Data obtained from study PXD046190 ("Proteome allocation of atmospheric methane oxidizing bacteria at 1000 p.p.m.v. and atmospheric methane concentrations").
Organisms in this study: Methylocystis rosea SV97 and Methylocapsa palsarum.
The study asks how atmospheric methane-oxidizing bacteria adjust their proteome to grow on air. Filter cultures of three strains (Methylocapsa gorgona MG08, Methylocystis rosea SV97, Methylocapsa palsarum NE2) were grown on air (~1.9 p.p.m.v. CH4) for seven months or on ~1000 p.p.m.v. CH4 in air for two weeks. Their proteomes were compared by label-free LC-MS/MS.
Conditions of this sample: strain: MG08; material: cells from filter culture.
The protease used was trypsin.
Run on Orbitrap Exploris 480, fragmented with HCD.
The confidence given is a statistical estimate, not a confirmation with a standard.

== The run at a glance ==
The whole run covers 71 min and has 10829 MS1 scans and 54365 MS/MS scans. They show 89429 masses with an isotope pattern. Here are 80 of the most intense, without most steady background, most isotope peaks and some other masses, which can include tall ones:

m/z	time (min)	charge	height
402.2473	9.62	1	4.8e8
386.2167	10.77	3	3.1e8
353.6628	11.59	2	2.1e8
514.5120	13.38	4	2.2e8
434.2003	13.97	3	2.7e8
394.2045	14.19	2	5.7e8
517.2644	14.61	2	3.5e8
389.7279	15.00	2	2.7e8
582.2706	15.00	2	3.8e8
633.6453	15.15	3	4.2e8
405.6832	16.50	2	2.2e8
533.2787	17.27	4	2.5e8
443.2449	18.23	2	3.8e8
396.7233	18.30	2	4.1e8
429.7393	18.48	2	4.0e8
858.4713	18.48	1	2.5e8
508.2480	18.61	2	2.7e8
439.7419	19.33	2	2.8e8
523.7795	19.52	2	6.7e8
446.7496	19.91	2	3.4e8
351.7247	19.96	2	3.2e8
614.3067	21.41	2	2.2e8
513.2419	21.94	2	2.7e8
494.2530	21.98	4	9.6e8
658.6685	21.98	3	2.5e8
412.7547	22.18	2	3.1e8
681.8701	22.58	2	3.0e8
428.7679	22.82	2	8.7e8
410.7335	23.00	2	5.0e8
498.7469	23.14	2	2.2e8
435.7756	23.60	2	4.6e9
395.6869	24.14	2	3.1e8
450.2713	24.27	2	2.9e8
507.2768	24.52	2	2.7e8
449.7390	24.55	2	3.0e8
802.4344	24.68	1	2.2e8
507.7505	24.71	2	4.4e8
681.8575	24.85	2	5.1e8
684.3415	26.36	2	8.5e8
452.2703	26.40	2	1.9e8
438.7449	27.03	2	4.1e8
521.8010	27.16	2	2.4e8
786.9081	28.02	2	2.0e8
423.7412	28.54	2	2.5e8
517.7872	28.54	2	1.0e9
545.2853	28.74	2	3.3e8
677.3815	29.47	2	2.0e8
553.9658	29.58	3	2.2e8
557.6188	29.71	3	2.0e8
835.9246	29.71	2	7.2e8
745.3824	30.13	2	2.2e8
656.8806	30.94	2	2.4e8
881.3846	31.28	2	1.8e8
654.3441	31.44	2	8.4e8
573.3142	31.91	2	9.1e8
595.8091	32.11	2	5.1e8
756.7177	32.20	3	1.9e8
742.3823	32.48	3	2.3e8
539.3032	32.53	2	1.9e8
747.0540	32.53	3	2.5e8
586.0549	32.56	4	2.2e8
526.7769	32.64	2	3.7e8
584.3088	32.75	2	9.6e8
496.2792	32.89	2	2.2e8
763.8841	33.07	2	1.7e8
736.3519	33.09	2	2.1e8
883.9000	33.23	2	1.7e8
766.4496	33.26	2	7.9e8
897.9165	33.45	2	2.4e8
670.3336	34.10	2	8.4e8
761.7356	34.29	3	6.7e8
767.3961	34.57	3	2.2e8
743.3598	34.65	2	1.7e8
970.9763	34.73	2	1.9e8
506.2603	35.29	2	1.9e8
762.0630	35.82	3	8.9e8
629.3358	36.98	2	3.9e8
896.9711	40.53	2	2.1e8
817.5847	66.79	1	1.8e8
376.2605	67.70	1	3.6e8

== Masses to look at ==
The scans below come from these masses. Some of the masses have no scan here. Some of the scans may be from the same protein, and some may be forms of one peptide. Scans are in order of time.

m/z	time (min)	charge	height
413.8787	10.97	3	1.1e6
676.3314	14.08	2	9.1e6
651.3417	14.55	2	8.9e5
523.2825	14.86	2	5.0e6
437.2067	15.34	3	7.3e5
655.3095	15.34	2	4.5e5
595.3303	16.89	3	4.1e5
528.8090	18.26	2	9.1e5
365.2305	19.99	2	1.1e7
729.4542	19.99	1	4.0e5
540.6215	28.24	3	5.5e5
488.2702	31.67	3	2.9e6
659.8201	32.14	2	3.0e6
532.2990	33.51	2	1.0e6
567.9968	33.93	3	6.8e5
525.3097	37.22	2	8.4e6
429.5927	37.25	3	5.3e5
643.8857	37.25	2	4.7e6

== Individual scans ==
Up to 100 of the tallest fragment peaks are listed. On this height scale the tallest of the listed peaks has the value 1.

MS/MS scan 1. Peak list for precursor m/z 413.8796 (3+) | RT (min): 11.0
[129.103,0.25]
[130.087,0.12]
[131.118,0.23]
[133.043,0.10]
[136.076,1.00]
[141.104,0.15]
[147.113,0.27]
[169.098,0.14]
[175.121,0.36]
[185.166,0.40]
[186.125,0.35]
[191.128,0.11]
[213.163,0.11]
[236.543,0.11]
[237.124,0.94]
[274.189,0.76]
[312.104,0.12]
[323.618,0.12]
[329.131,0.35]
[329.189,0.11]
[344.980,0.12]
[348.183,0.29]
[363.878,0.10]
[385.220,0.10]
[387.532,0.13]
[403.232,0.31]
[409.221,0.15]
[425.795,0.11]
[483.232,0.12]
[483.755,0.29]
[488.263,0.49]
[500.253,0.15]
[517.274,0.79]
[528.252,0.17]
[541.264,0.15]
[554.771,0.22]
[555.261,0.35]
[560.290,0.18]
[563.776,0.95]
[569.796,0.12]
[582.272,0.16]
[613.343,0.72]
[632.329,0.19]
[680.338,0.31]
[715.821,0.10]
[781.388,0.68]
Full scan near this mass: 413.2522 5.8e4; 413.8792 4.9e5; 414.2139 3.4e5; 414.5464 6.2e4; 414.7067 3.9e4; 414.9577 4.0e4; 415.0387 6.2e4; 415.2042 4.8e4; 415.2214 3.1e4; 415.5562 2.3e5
Peaks accounted for:
y1 +R 175.121
y2 +V 274.189
y3 +E 403.232
y4 +N 517.274
y5 +Y 680.338
y6 +T 781.388
y7^2 +K[Carbamidomethyl] 483.755
y8^2 +C[Carbamidomethyl] 563.776
b4 560.290
y3-H2O 385.220
y4-NH3 500.253
y8-H2O^2 554.771
y8-NH3^2 555.261
C(cam) immonium 133.043
Y immonium 136.076
Putative IDs:
1. LC[Carbamidomethyl]K[Carbamidomethyl]TYNEVR - highly likely
From: Succinate--CoA ligase [ADP-forming] subunit beta (sucC, A0A1I3VSQ4)

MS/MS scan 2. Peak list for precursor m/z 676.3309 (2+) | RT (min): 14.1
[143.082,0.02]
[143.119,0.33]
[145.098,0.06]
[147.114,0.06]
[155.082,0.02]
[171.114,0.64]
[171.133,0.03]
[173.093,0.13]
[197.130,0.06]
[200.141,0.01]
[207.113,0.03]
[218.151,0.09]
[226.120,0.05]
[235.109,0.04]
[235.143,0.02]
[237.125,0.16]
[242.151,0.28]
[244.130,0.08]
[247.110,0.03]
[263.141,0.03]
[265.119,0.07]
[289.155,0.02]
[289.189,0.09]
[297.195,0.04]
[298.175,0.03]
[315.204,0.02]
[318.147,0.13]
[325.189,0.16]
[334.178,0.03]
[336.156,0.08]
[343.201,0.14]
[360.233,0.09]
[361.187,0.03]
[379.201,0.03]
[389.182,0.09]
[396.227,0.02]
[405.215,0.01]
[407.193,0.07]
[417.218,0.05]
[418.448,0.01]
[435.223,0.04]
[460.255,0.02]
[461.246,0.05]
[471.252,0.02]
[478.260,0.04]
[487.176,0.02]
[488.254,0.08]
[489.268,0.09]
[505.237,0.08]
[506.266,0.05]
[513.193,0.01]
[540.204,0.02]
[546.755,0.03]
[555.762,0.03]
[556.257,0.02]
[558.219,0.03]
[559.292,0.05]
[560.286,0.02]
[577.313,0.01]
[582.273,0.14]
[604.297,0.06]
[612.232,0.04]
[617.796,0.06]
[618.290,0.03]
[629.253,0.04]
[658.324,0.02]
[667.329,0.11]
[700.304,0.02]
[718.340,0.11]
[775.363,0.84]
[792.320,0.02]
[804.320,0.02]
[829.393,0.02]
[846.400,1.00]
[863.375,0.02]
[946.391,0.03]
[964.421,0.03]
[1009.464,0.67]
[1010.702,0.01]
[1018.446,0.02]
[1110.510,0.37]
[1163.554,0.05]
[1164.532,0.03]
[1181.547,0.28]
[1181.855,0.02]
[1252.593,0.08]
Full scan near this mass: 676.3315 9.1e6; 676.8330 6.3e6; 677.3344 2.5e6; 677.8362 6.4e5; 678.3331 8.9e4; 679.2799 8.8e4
Peaks accounted for:
y1 +K 147.114
y2 +A 218.151
y3 +A 289.189
y5 +EA 489.268
y6 +D 604.297
y7 +N 718.340
y8 +G 775.363
y9 +A 846.400
y10 +Y 1009.464
y10^2 505.237
y11 +T 1110.510
y11^2 555.762
y12 +A 1181.547
y13 +A 1252.593
b2 +VA 171.114
b3 +A 242.151
b4 +T 343.201
b5 +Y 506.266
y2-H2O 200.141
y11-H2O^2 546.755
y12-NH3 1164.532
y12-H2O^2 582.273
y13-H2O^2 617.796
y13-NH3^2 618.290
b4-H2O 325.189
b5-H2O 488.254
b6-H2O 559.292
a2 143.119
a4 315.204
prec-H2O^2 667.329
int AA 143.082
int AT-CO 145.098
int AT-H2O 155.082
int AT 173.093
int YA-CO 207.113
int AAT-H2O 226.120
int YA 235.109
int TY-CO 237.125
int AAT 244.130
int TY-H2O 247.110
int TY 265.119
int ATY-H2O 318.147
int ATY 336.156
int AATY 407.193
Putative IDs:
1. VAATYAGNDEAAAK - almost certain
From: Acetoacetyl-CoA reductase (SAMN05444581_106127, A0A1I3YRL8)

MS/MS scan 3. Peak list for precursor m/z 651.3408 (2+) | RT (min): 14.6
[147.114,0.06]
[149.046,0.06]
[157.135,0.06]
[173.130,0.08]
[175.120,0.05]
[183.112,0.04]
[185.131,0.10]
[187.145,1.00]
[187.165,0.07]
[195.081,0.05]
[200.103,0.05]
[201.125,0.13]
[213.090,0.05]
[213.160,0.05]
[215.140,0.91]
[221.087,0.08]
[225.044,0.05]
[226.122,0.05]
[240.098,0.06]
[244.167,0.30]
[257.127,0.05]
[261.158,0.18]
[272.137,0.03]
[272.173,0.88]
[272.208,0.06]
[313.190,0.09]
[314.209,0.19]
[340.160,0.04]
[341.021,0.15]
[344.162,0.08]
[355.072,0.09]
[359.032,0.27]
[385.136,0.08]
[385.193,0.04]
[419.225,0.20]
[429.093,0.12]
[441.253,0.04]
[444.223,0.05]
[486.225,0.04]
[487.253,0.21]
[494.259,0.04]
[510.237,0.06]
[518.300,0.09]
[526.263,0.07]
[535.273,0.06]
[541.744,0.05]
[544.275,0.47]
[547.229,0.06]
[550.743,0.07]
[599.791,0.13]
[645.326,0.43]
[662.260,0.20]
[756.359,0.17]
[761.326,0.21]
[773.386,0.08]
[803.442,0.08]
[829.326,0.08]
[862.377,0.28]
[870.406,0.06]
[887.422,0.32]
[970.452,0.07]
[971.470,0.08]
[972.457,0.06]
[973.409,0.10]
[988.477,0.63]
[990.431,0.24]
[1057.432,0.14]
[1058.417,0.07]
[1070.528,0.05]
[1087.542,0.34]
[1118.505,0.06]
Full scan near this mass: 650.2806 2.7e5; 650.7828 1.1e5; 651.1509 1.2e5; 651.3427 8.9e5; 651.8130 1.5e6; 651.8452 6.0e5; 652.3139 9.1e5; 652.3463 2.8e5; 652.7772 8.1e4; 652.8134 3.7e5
Peaks accounted for:
y1 +K 147.114
y4 +PE[Carbamidomethyl]G 487.253
y5 +G 544.275
y6 +T 645.326
y7 +Q 773.386
y8 +N 887.422
y8^2 444.223
y9 +T 988.477
y10 +V 1087.542
b2 +TL 215.140
b3 +V 314.209
y5-H2O 526.263
y7-NH3 756.359
y8-NH3 870.406
y9-H2O 970.452
y9-NH3^2 486.225
y10-NH3 1070.528
y10-H2O^2 535.273
a2 187.145
int VT-CO 173.130
int VT-H2O 183.112
int VT 201.125
int LV 213.160
Putative IDs:
1. TLVTNQTGPE[Carbamidomethyl]GK - less likely
2. TLVTNQTGPEGK[Carbamidomethyl] - less likely
The fragments leave the site open.
From: Succinate--CoA ligase [ADP-forming] subunit beta (sucC, A0A1I3VSQ4), if the peptide is right

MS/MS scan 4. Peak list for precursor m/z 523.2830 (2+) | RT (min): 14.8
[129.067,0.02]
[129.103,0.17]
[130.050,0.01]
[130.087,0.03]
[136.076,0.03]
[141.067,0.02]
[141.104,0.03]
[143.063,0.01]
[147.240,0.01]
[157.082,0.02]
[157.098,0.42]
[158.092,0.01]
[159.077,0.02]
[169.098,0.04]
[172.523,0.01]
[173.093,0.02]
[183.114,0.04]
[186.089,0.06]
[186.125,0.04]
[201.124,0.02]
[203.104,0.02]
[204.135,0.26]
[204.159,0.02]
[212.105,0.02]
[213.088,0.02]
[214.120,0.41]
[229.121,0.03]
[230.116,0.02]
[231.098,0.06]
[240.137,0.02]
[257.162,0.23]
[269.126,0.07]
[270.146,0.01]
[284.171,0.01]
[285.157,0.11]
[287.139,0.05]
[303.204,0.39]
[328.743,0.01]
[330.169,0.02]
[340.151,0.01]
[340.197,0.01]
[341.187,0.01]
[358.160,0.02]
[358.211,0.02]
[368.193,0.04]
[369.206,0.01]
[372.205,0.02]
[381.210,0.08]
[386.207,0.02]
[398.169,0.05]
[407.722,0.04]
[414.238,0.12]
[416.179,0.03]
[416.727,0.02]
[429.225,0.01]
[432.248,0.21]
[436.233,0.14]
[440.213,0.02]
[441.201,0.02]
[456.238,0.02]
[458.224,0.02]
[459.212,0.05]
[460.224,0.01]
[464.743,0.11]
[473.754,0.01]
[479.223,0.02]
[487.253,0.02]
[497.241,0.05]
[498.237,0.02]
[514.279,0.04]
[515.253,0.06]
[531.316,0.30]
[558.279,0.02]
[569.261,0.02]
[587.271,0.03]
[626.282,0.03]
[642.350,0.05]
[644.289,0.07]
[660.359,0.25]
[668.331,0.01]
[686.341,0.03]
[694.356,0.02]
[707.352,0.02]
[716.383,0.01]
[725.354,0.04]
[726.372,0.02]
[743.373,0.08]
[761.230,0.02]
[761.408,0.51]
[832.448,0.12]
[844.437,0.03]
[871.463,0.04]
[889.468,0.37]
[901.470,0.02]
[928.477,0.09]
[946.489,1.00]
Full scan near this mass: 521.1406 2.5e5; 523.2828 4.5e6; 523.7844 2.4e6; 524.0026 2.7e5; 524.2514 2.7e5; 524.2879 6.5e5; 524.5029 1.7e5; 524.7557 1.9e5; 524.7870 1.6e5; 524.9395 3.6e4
Peaks accounted for: -
Putative IDs: not identified

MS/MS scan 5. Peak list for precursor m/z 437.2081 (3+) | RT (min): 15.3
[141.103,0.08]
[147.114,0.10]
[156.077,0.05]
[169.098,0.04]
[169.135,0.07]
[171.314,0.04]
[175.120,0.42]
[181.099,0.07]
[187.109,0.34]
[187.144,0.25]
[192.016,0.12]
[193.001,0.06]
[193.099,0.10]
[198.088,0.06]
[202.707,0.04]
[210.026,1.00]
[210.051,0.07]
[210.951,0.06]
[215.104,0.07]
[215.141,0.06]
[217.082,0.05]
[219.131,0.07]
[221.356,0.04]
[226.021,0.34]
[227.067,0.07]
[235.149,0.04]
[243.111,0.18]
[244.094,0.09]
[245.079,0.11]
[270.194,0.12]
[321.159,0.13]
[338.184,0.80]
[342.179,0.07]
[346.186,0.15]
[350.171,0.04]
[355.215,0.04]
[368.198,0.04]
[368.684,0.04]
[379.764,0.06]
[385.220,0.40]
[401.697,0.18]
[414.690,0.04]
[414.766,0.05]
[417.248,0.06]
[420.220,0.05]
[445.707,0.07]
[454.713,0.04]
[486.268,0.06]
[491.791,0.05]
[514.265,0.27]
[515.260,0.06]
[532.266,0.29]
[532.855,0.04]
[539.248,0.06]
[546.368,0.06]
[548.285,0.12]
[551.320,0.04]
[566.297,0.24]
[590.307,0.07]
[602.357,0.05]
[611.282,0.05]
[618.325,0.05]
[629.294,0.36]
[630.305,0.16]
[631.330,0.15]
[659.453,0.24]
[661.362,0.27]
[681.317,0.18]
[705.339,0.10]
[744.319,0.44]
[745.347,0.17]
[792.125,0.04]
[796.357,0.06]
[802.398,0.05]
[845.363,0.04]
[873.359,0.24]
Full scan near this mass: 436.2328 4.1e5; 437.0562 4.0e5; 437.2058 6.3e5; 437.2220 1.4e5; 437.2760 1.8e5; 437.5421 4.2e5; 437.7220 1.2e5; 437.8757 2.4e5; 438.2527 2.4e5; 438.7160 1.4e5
Peaks accounted for:
y1 +R 175.120
y2 +Y 338.184
y3^2 +V 219.131
y4 +E 566.297
y5 +D 681.317
y6 +D 796.357
b2 +RL 270.194
b3 +D 385.220
b4 +E 514.265
b5 +D 629.294
b6 +D 744.319
b7 +E 873.359
y2-NH3 321.159
y3-NH3 420.220
y4-H2O 548.285
b3-NH3 368.198
b5-H2O 611.282
a4 486.268
a7 845.363
Putative IDs:
1. RLDEDDEVYR - almost certain
From: Protein translocase subunit SecA (secA, A0A3G8M881, Methylocystis rosea)

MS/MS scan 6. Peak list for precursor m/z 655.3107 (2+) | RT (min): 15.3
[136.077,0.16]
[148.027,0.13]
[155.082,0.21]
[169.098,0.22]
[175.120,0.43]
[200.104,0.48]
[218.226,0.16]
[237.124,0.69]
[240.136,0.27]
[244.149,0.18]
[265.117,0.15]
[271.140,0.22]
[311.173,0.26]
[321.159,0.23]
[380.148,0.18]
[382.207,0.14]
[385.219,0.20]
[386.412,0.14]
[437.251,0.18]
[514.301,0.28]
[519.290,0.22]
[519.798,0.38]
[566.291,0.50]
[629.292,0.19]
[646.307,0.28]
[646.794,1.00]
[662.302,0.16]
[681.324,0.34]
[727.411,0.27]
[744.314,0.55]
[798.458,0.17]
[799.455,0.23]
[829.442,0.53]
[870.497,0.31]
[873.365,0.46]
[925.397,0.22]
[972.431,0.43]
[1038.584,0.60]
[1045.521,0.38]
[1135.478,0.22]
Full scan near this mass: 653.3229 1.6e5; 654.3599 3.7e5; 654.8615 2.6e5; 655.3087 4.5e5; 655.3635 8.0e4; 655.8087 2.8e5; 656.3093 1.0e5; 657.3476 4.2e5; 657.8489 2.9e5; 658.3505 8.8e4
Same neutral mass as scan 5, in a different charge state and at about the same time. Recurring here: that scan's b3, b5, b6, b7, y1, y4 and y5.
Peaks accounted for:
y1 +R 175.120
y3 +VY 437.251
y4 +E 566.291
y5 +D 681.324
y7 +ED 925.397
b3 +RLD 385.219
b5 +ED 629.292
b6 +D 744.314
b7 +E 873.365
b8 +V 972.431
b9 +Y 1135.478
y2-NH3 321.159
prec-H2O^2 646.307
prec-NH3^2 646.794
Y immonium 136.077
Putative IDs:
1. RLDEDDEVYR - almost certain
From: Protein translocase subunit SecA (secA, A0A3G8M881, Methylocystis rosea)

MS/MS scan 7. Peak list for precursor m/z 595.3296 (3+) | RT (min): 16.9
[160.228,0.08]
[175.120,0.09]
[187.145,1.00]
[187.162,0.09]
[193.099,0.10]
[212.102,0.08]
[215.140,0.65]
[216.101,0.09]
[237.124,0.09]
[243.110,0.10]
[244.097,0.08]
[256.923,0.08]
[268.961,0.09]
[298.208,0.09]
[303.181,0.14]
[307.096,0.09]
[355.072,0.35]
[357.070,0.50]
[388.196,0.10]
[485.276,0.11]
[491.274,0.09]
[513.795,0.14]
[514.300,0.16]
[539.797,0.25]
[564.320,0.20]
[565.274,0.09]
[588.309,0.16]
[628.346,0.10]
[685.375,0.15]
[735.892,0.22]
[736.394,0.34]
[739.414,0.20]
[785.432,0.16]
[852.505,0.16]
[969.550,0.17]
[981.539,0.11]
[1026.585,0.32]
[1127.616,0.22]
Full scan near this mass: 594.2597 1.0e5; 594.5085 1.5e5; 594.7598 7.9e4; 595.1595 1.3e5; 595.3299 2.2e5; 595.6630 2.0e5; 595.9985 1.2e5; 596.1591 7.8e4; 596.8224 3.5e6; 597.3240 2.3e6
Peaks accounted for:
y1 +R 175.120
y2 +Q 303.181
y8 969.550
y8^2 485.276
y9 +G 1026.585
y9^2 513.795
y10 +T 1127.616
y10^2 564.320
y11^2 +Q 628.346
y12^2 +N 685.375
y13^2 +T 735.892
y14^2 +V 785.432
b2 +TL 215.140
a2 187.145
int TN 216.101
int NQ 243.110
y9^2 iso1 514.300
y13^2 iso1 736.394
Putative IDs:
1. TLVTNQTGPEGK[Carbamidomethyl]VVQR - about even
2. TLVTNQTGPE[Carbamidomethyl]GKVVQR - less likely
The fragments leave the site open.
From: Succinate--CoA ligase [ADP-forming] subunit beta (sucC, A0A1I3VSQ4), if the peptide is right

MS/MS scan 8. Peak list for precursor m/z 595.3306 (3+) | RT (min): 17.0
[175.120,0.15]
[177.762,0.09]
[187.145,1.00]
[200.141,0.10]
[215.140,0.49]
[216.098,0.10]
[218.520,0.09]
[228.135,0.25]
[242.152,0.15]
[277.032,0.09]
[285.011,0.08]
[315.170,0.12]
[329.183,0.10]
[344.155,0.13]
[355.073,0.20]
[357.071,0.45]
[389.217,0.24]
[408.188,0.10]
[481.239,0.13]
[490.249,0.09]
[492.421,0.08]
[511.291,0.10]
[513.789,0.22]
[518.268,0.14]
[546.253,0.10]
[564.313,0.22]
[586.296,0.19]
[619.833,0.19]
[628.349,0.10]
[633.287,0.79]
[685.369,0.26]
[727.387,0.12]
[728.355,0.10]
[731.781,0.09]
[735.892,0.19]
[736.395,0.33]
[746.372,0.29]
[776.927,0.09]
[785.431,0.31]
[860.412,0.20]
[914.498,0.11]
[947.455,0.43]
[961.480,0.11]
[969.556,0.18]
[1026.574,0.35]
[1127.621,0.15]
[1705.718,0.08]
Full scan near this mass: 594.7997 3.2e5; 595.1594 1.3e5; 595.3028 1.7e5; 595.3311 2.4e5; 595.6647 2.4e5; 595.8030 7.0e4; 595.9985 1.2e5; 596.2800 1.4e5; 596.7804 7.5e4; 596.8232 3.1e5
Peaks accounted for:
y1 +R 175.120
y8 969.556
y9 +G 1026.574
y9^2 513.789
y10 +T 1127.621
y10^2 564.313
y11^2 +Q 628.349
y12^2 +N 685.369
y13^2 +T 735.892
y14^2 +V 785.431
b2 +TL 215.140
y11-NH3^2 619.833
y13-NH3^2 727.387
b5-H2O 511.291
a2 187.145
int VQ-CO 200.141
int TN 216.098
int VQ 228.135
int VTN 315.170
y13^2 iso1 736.395
Putative IDs:
1. TLVTNQTGPEGK[Carbamidomethyl]VVQR - about even
2. TLVTNQTGPE[Carbamidomethyl]GKVVQR - less likely
The fragments leave the site open.
From: Succinate--CoA ligase [ADP-forming] subunit beta (sucC, A0A1I3VSQ4), if the peptide is right

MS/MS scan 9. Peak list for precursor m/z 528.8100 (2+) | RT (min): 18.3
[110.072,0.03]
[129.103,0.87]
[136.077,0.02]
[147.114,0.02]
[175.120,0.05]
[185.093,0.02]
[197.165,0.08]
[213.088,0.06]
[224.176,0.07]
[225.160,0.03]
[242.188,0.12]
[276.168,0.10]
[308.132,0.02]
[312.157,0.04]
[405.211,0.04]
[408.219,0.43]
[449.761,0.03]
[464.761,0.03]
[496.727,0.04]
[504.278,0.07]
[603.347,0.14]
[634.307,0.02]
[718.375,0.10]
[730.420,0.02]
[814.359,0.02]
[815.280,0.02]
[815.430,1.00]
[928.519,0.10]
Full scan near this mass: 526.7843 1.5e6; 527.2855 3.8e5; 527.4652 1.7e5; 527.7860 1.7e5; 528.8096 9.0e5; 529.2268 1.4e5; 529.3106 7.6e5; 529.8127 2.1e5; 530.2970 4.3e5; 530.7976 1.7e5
Peaks accounted for:
y1 +R 175.120
y2 +T 276.168
y3 +E 405.211
y4 +V 504.278
y5 +V 603.347
y6 +D 718.375
y7 +P 815.430
y7^2 408.219
y8 +L 928.519
y8^2 464.761
b2 +KL 242.188
b2-H2O 224.176
b2-NH3 225.160
int PD-CO 185.093
int PD 213.088
int PDV 312.157
Putative IDs:
1. KLPDVVETR - almost certain
From: Glyoxylate reductase (SAMN05444581_10958, A0A1I4A373)

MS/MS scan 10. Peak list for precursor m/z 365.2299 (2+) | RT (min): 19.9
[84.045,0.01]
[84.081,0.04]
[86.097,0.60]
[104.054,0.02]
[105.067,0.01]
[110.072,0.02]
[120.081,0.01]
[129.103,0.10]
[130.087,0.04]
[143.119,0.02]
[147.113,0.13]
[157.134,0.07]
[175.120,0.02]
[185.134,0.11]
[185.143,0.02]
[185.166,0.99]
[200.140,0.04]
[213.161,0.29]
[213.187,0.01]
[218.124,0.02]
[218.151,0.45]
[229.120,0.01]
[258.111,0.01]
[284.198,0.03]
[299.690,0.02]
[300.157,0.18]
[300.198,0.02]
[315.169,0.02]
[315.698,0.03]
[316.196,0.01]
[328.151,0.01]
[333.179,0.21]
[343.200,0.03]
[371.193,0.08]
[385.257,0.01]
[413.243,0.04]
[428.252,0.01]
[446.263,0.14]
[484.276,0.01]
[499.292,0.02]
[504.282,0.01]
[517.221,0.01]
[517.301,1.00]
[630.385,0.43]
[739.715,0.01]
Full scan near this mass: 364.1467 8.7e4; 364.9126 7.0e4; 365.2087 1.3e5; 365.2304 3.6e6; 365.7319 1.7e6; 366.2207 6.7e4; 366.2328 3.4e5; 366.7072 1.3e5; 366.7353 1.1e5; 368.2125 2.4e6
Peaks accounted for:
y1 +K 147.113
y2 +A 218.151
y3 +D 333.179
y4 +L 446.263
y5 +A 517.301
y6 +L 630.385
y6^2 315.698
b2 +VL 213.161
b3 +A 284.198
y1-H2O 129.103
y1-NH3 130.087
y2-H2O 200.140
y3-H2O 315.169
y4-H2O 428.252
y5-H2O 499.292
a2 185.166
int LD 229.120
int ALD 300.157
int ALDA 371.193
int LALD 413.243
K-NH3 immonium 84.081
L/I immonium 86.097
Putative IDs:
1. VLALDAK - almost certain
From: Succinate--CoA ligase [ADP-forming] subunit beta (sucC, A0A1I3VSQ4)

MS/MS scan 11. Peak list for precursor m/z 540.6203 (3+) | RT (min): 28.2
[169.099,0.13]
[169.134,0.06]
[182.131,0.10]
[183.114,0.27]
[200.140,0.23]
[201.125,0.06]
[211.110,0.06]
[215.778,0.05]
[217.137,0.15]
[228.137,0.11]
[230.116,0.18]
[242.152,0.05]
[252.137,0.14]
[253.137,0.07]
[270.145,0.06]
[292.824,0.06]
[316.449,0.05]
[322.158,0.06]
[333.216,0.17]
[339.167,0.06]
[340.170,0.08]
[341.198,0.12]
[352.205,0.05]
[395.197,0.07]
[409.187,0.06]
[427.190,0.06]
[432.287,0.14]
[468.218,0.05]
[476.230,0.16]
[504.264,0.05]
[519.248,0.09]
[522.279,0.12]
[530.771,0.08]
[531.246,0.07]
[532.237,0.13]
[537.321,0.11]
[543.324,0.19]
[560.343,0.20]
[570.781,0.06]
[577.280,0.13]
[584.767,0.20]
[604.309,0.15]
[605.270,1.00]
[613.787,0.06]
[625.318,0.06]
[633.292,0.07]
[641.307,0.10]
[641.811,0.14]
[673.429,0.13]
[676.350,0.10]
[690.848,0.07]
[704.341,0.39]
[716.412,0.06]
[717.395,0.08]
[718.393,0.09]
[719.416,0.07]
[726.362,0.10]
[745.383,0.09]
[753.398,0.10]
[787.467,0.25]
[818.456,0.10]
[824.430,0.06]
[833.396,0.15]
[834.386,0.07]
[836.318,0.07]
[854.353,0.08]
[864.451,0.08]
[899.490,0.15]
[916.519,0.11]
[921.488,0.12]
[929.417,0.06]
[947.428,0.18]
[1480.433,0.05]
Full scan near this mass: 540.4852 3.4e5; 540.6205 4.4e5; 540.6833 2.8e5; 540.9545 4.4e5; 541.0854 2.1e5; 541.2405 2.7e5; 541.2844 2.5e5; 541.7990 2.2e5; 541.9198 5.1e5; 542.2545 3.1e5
Peaks accounted for:
y3 +SVK 333.216
y4 +V 432.287
y5 +Q 560.343
y6 +L 673.429
y7 +N 787.467
y8 +E 916.519
b4 476.230
b5 +E 605.270
b6 +V 704.341
b8 +EN 947.428
y5-NH3 543.324
y8-NH3 899.490
b8-H2O 929.417
a5 577.280
a6 676.350
Putative IDs:
1. RDFGEVENLQVSVK - almost certain
From: Inositol-1-monophosphatase (SAMN05444581_107183, A0A1I3ZAX4)

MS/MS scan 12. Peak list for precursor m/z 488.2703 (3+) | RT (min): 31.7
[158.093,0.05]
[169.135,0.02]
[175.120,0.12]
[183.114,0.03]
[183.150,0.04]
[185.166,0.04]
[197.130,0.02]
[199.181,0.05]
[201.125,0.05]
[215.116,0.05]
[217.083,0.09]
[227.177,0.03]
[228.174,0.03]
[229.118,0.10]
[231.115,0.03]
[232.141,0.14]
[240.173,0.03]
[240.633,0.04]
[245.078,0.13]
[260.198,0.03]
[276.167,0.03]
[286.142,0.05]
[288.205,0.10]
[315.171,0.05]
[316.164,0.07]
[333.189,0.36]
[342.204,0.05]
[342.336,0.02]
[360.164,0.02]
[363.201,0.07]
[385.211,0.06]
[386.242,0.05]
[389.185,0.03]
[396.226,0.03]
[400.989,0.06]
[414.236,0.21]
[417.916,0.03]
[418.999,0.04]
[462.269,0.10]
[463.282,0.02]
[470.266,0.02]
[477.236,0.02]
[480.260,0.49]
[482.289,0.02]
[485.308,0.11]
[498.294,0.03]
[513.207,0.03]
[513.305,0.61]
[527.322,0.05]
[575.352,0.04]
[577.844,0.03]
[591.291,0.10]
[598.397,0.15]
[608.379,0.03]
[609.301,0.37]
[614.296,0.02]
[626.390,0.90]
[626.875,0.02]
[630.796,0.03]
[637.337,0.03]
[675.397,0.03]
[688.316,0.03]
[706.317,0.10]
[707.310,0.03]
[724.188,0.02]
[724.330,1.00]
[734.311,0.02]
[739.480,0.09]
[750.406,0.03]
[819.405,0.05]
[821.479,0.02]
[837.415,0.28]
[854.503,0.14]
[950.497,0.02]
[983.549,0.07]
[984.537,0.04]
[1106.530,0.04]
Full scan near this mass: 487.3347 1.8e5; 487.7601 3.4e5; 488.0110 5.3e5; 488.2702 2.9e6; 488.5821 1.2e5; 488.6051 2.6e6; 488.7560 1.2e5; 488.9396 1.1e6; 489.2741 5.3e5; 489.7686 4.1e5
Peaks accounted for:
y1 +R 175.120
y2 +G 232.141
y3 +T 333.189
y4 +F 480.260
y4^2 240.633
y5 +E 609.301
y6 +D 724.330
y7 +I 837.415
y8 +I 950.497
b3 +KGE 315.171
b4 +V 414.236
b5 +V 513.305
b6 +I 626.390
b7 +I 739.480
b8 +D 854.503
b9 +E 983.549
y1-NH3 158.093
y2-NH3 215.116
y3-NH3 316.164
y5-H2O 591.291
y6-H2O 706.317
y6-NH3 707.310
y7-H2O 819.405
b4-H2O 396.226
b6-H2O 608.379
a4 386.242
a5 485.308
a6 598.397
int II-CO 199.181
int EV-CO 201.125
int DE-CO 217.083
int II 227.177
int EV 229.118
int DE 245.078
int GEV 286.142
int IID 342.204
int GEVV 385.211
Putative IDs:
1. KGEVVIIDEFTGR - almost certain
From: Protein translocase subunit SecA (secA, A0A3G8M881, Methylocystis rosea)

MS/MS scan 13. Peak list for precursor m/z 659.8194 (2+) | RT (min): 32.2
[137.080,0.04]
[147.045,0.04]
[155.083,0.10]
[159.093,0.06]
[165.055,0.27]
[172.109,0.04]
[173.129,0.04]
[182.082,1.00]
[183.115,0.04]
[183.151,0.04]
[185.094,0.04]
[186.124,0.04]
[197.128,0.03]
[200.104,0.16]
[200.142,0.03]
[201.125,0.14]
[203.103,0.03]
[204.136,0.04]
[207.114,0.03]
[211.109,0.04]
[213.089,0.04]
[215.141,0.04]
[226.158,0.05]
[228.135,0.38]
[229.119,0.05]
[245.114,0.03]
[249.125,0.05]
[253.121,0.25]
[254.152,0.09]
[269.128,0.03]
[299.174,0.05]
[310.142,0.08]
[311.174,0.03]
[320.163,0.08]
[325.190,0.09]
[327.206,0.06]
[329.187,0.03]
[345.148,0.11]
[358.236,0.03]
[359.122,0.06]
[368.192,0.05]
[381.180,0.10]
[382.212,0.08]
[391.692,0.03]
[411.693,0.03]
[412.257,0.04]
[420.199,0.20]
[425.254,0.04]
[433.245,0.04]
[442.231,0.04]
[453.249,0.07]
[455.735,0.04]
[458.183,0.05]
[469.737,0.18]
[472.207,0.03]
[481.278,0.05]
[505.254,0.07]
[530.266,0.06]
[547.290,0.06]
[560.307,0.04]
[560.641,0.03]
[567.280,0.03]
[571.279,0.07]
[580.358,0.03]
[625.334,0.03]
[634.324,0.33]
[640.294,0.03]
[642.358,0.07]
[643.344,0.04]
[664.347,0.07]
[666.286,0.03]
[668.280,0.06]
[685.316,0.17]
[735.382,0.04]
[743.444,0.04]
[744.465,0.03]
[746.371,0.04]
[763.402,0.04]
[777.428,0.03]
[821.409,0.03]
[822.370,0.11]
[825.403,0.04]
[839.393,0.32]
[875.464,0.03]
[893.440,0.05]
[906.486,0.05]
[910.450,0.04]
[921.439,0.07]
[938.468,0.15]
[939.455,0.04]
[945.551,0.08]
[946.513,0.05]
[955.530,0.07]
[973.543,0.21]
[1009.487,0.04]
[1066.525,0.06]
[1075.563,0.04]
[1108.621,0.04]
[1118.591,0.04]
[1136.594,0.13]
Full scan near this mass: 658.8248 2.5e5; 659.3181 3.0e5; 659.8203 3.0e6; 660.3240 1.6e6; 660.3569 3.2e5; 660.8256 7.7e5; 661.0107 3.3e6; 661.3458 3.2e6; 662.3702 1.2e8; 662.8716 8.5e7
Peaks accounted for:
y1 +Y 182.082
y2 +A 253.121
y3 +G 310.142
y4 +A 381.180
y7 +PGV 634.324
b2 +LN 228.135
b3 +V 327.206
b4 +D 442.231
b5 +E 571.279
b6 +N 685.316
b8 +PG 839.393
b9 +V 938.468
b10 +A 1009.487
b11 +G 1066.525
b2-NH3 211.109
b6-NH3 668.280
b8-NH3 822.370
b9-NH3 921.439
a2 200.142
int PG 155.083
int AGA 200.104
int PGV 254.152
int NPG 269.128
int VAGA 299.174
int PGVA 325.190
int DEN 359.122
int NPGV 368.192
int PGVAG 382.212
int PGVAGA 453.249
Putative IDs:
1. LNVDENPGVAGAY - almost certain
From: Thioredoxin (SAMN05444581_108173, A0A1I3ZUY5)

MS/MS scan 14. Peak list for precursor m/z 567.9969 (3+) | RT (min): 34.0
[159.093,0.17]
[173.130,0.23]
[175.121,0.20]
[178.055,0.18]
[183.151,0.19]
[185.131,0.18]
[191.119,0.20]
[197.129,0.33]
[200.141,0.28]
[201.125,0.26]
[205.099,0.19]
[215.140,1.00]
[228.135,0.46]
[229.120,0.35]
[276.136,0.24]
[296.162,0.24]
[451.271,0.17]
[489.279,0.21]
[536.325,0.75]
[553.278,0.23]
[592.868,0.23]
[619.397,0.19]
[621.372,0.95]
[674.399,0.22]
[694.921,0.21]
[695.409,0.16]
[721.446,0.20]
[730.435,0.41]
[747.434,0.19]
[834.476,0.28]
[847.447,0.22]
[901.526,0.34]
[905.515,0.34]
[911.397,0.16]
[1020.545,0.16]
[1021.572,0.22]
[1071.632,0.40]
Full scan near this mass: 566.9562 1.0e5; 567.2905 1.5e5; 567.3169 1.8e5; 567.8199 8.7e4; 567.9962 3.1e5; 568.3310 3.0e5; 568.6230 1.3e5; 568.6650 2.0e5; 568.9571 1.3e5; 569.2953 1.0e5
Peaks accounted for:
y1 +R 175.121
y4 +QVS 489.279
y5 +K[Carbamidomethyl] 674.399
y7 +NL 901.526
y7^2 451.271
y9 +GL 1071.632
y9^2 536.325
y10^2 +L 592.868
y11^2 +G 621.372
y12^2 +F 694.921
y13^2 +A 730.435
b3-H2O 296.162
a2 215.140
int LA 185.131
int LN-CO 200.141
int FG 205.099
int LN 228.135
int AFG 276.136
Putative IDs:
1. ELAFGLGLNLK[Carbamidomethyl]QVSR - highly likely
From: Succinate--CoA ligase [ADP-forming] subunit beta (sucC, A0A1I3VSQ4)

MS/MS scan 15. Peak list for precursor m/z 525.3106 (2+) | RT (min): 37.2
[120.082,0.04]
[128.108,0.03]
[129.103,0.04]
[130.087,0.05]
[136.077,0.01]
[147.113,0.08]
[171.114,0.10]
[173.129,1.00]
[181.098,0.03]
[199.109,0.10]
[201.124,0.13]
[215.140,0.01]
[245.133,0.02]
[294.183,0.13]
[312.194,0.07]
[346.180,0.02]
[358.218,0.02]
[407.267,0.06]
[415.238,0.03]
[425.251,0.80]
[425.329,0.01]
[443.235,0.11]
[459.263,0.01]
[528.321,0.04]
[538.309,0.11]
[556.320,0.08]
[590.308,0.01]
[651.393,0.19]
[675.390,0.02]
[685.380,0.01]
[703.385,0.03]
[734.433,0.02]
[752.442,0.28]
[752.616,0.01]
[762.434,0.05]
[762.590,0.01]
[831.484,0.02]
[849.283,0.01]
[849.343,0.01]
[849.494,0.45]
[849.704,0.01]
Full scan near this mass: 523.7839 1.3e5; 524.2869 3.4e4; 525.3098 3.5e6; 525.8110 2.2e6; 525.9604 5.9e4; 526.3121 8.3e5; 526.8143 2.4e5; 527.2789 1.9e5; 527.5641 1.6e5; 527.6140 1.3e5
Peaks accounted for:
y1 +K 147.113
y2 +F 294.183
y3 +L 407.267
y4 +M 538.309
y5 +L 651.393
y6 +T 752.442
y7 +P 849.494
y7^2 425.251
b2 +SI 201.124
y1-H2O 129.103
y1-NH3 130.087
y6-H2O 734.433
y7-H2O 831.484
a2 173.129
int PT-CO 171.114
int PT-H2O 181.098
int PT 199.109
int TL 215.140
int LM 245.133
int IPT 312.194
int TLM 346.180
int LML 358.218
int PTLM 443.235
int TLML 459.263
int PTLML 556.320
int PTLMLF 703.385
F immonium 120.082
Putative IDs:
1. SIPTLMLFK - almost certain
From: Thioredoxin (SAMN05444581_108173, A0A1I3ZUY5)

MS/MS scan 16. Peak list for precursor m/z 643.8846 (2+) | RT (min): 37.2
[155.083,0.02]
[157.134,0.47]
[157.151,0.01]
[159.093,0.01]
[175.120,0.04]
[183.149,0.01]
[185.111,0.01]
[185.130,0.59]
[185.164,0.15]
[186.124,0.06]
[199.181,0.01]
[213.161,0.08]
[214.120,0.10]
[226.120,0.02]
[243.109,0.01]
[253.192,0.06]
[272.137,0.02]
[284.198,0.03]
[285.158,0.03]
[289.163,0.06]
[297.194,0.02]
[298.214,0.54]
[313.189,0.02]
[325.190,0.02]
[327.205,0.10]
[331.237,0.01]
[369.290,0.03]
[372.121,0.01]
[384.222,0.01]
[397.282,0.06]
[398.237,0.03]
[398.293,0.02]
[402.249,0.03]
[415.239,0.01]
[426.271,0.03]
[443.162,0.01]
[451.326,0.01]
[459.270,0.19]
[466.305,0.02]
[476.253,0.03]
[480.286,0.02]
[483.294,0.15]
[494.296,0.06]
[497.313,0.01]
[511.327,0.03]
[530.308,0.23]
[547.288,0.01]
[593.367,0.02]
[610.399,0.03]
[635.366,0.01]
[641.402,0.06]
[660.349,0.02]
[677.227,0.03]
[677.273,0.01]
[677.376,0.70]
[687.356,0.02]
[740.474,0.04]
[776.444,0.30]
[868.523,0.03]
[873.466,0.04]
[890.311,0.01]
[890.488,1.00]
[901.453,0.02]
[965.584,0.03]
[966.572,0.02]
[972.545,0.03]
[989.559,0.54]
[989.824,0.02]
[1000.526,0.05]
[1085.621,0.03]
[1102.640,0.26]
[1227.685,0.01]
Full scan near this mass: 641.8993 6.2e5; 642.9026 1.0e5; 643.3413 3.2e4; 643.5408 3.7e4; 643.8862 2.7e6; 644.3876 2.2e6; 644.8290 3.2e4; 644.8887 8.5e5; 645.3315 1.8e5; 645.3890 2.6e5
Peaks accounted for:
y1 +R 175.120
y2 +N 289.163
y3 +I 402.249
y4 +G 459.270
y5 +A 530.308
y6 +F 677.376
y7 +V 776.444
y8 +N 890.488
y9 +V 989.559
y10 +L 1102.640
b2 +AI 185.130
b3 +L 298.214
b4 +V 397.282
b5 +N 511.327
b6 +V 610.399
y2-NH3 272.137
y6-NH3 660.349
y8-NH3 873.466
y10-NH3 1085.621
b5-NH3 494.296
b6-NH3 593.367
a2 157.134
a4 369.290
int LV-CO 185.164
int VN-CO 186.124
int LV 213.161
int VN 214.120
int GIN 285.158
int VNV 313.189
int LVN 327.205
int LVNV 426.271
Putative IDs:
1. AILVNVFAGINR - almost certain
From: Succinate--CoA ligase [ADP-forming] subunit beta (sucC, A0A1I3VSQ4)

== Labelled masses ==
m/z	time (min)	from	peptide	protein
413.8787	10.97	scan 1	LC[Carbamidomethyl]K[Carbamidomethyl]TYNEVR	sucC
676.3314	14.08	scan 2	VAATYAGNDEAAAK	Acetoacetyl-CoA reductase (A0A1I3YRL8)
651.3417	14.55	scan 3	TLVTNQTGPE[Carbamidomethyl]GK (only a guess)	sucC, if the peptide is right
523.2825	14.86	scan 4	unlabelled	-
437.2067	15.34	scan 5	RLDEDDEVYR	secA
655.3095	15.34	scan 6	RLDEDDEVYR	secA
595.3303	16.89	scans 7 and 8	TLVTNQTGPEGK[Carbamidomethyl]VVQR (only a guess)	sucC, if the peptide is right
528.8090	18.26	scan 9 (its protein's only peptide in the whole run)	KLPDVVETR	Glyoxylate reductase (A0A1I4A373) (rests on one peptide)
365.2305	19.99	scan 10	VLALDAK	sucC
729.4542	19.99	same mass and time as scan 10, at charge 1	VLALDAK	sucC
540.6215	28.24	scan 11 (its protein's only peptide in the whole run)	RDFGEVENLQVSVK	Inositol-1-monophosphatase (A0A1I3ZAX4) (rests on one peptide)
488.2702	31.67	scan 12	KGEVVIIDEFTGR	secA
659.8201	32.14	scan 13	LNVDENPGVAGAY	Thioredoxin (A0A1I3ZUY5)
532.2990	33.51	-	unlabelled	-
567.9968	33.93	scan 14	ELAFGLGLNLK[Carbamidomethyl]QVSR	sucC
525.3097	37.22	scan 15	SIPTLMLFK	Thioredoxin (A0A1I3ZUY5)
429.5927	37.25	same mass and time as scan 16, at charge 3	AILVNVFAGINR	sucC
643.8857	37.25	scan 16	AILVNVFAGINR	sucC

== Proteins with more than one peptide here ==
- Scans 1, 10, 14 and 16: 4 peptides of Succinate--CoA ligase [ADP-forming] subunit beta (sucC, A0A1I3VSQ4). These scans cover residues 74-82, 174-188, 221-227 and 325-336 of its 408 residues. Scans 3, 7 and 8 may belong here too.
- Scans 5, 6 and 12: 2 peptides of Protein translocase subunit SecA (secA, A0A3G8M881, Methylocystis rosea). These scans cover residues 317-329 and 407-416 of its 940 residues.
- Scans 13 and 15: 2 peptides of Thioredoxin (SAMN05444581_108173, A0A1I3ZUY5). These scans cover residues 57-69 and 73-81 of its 106 residues.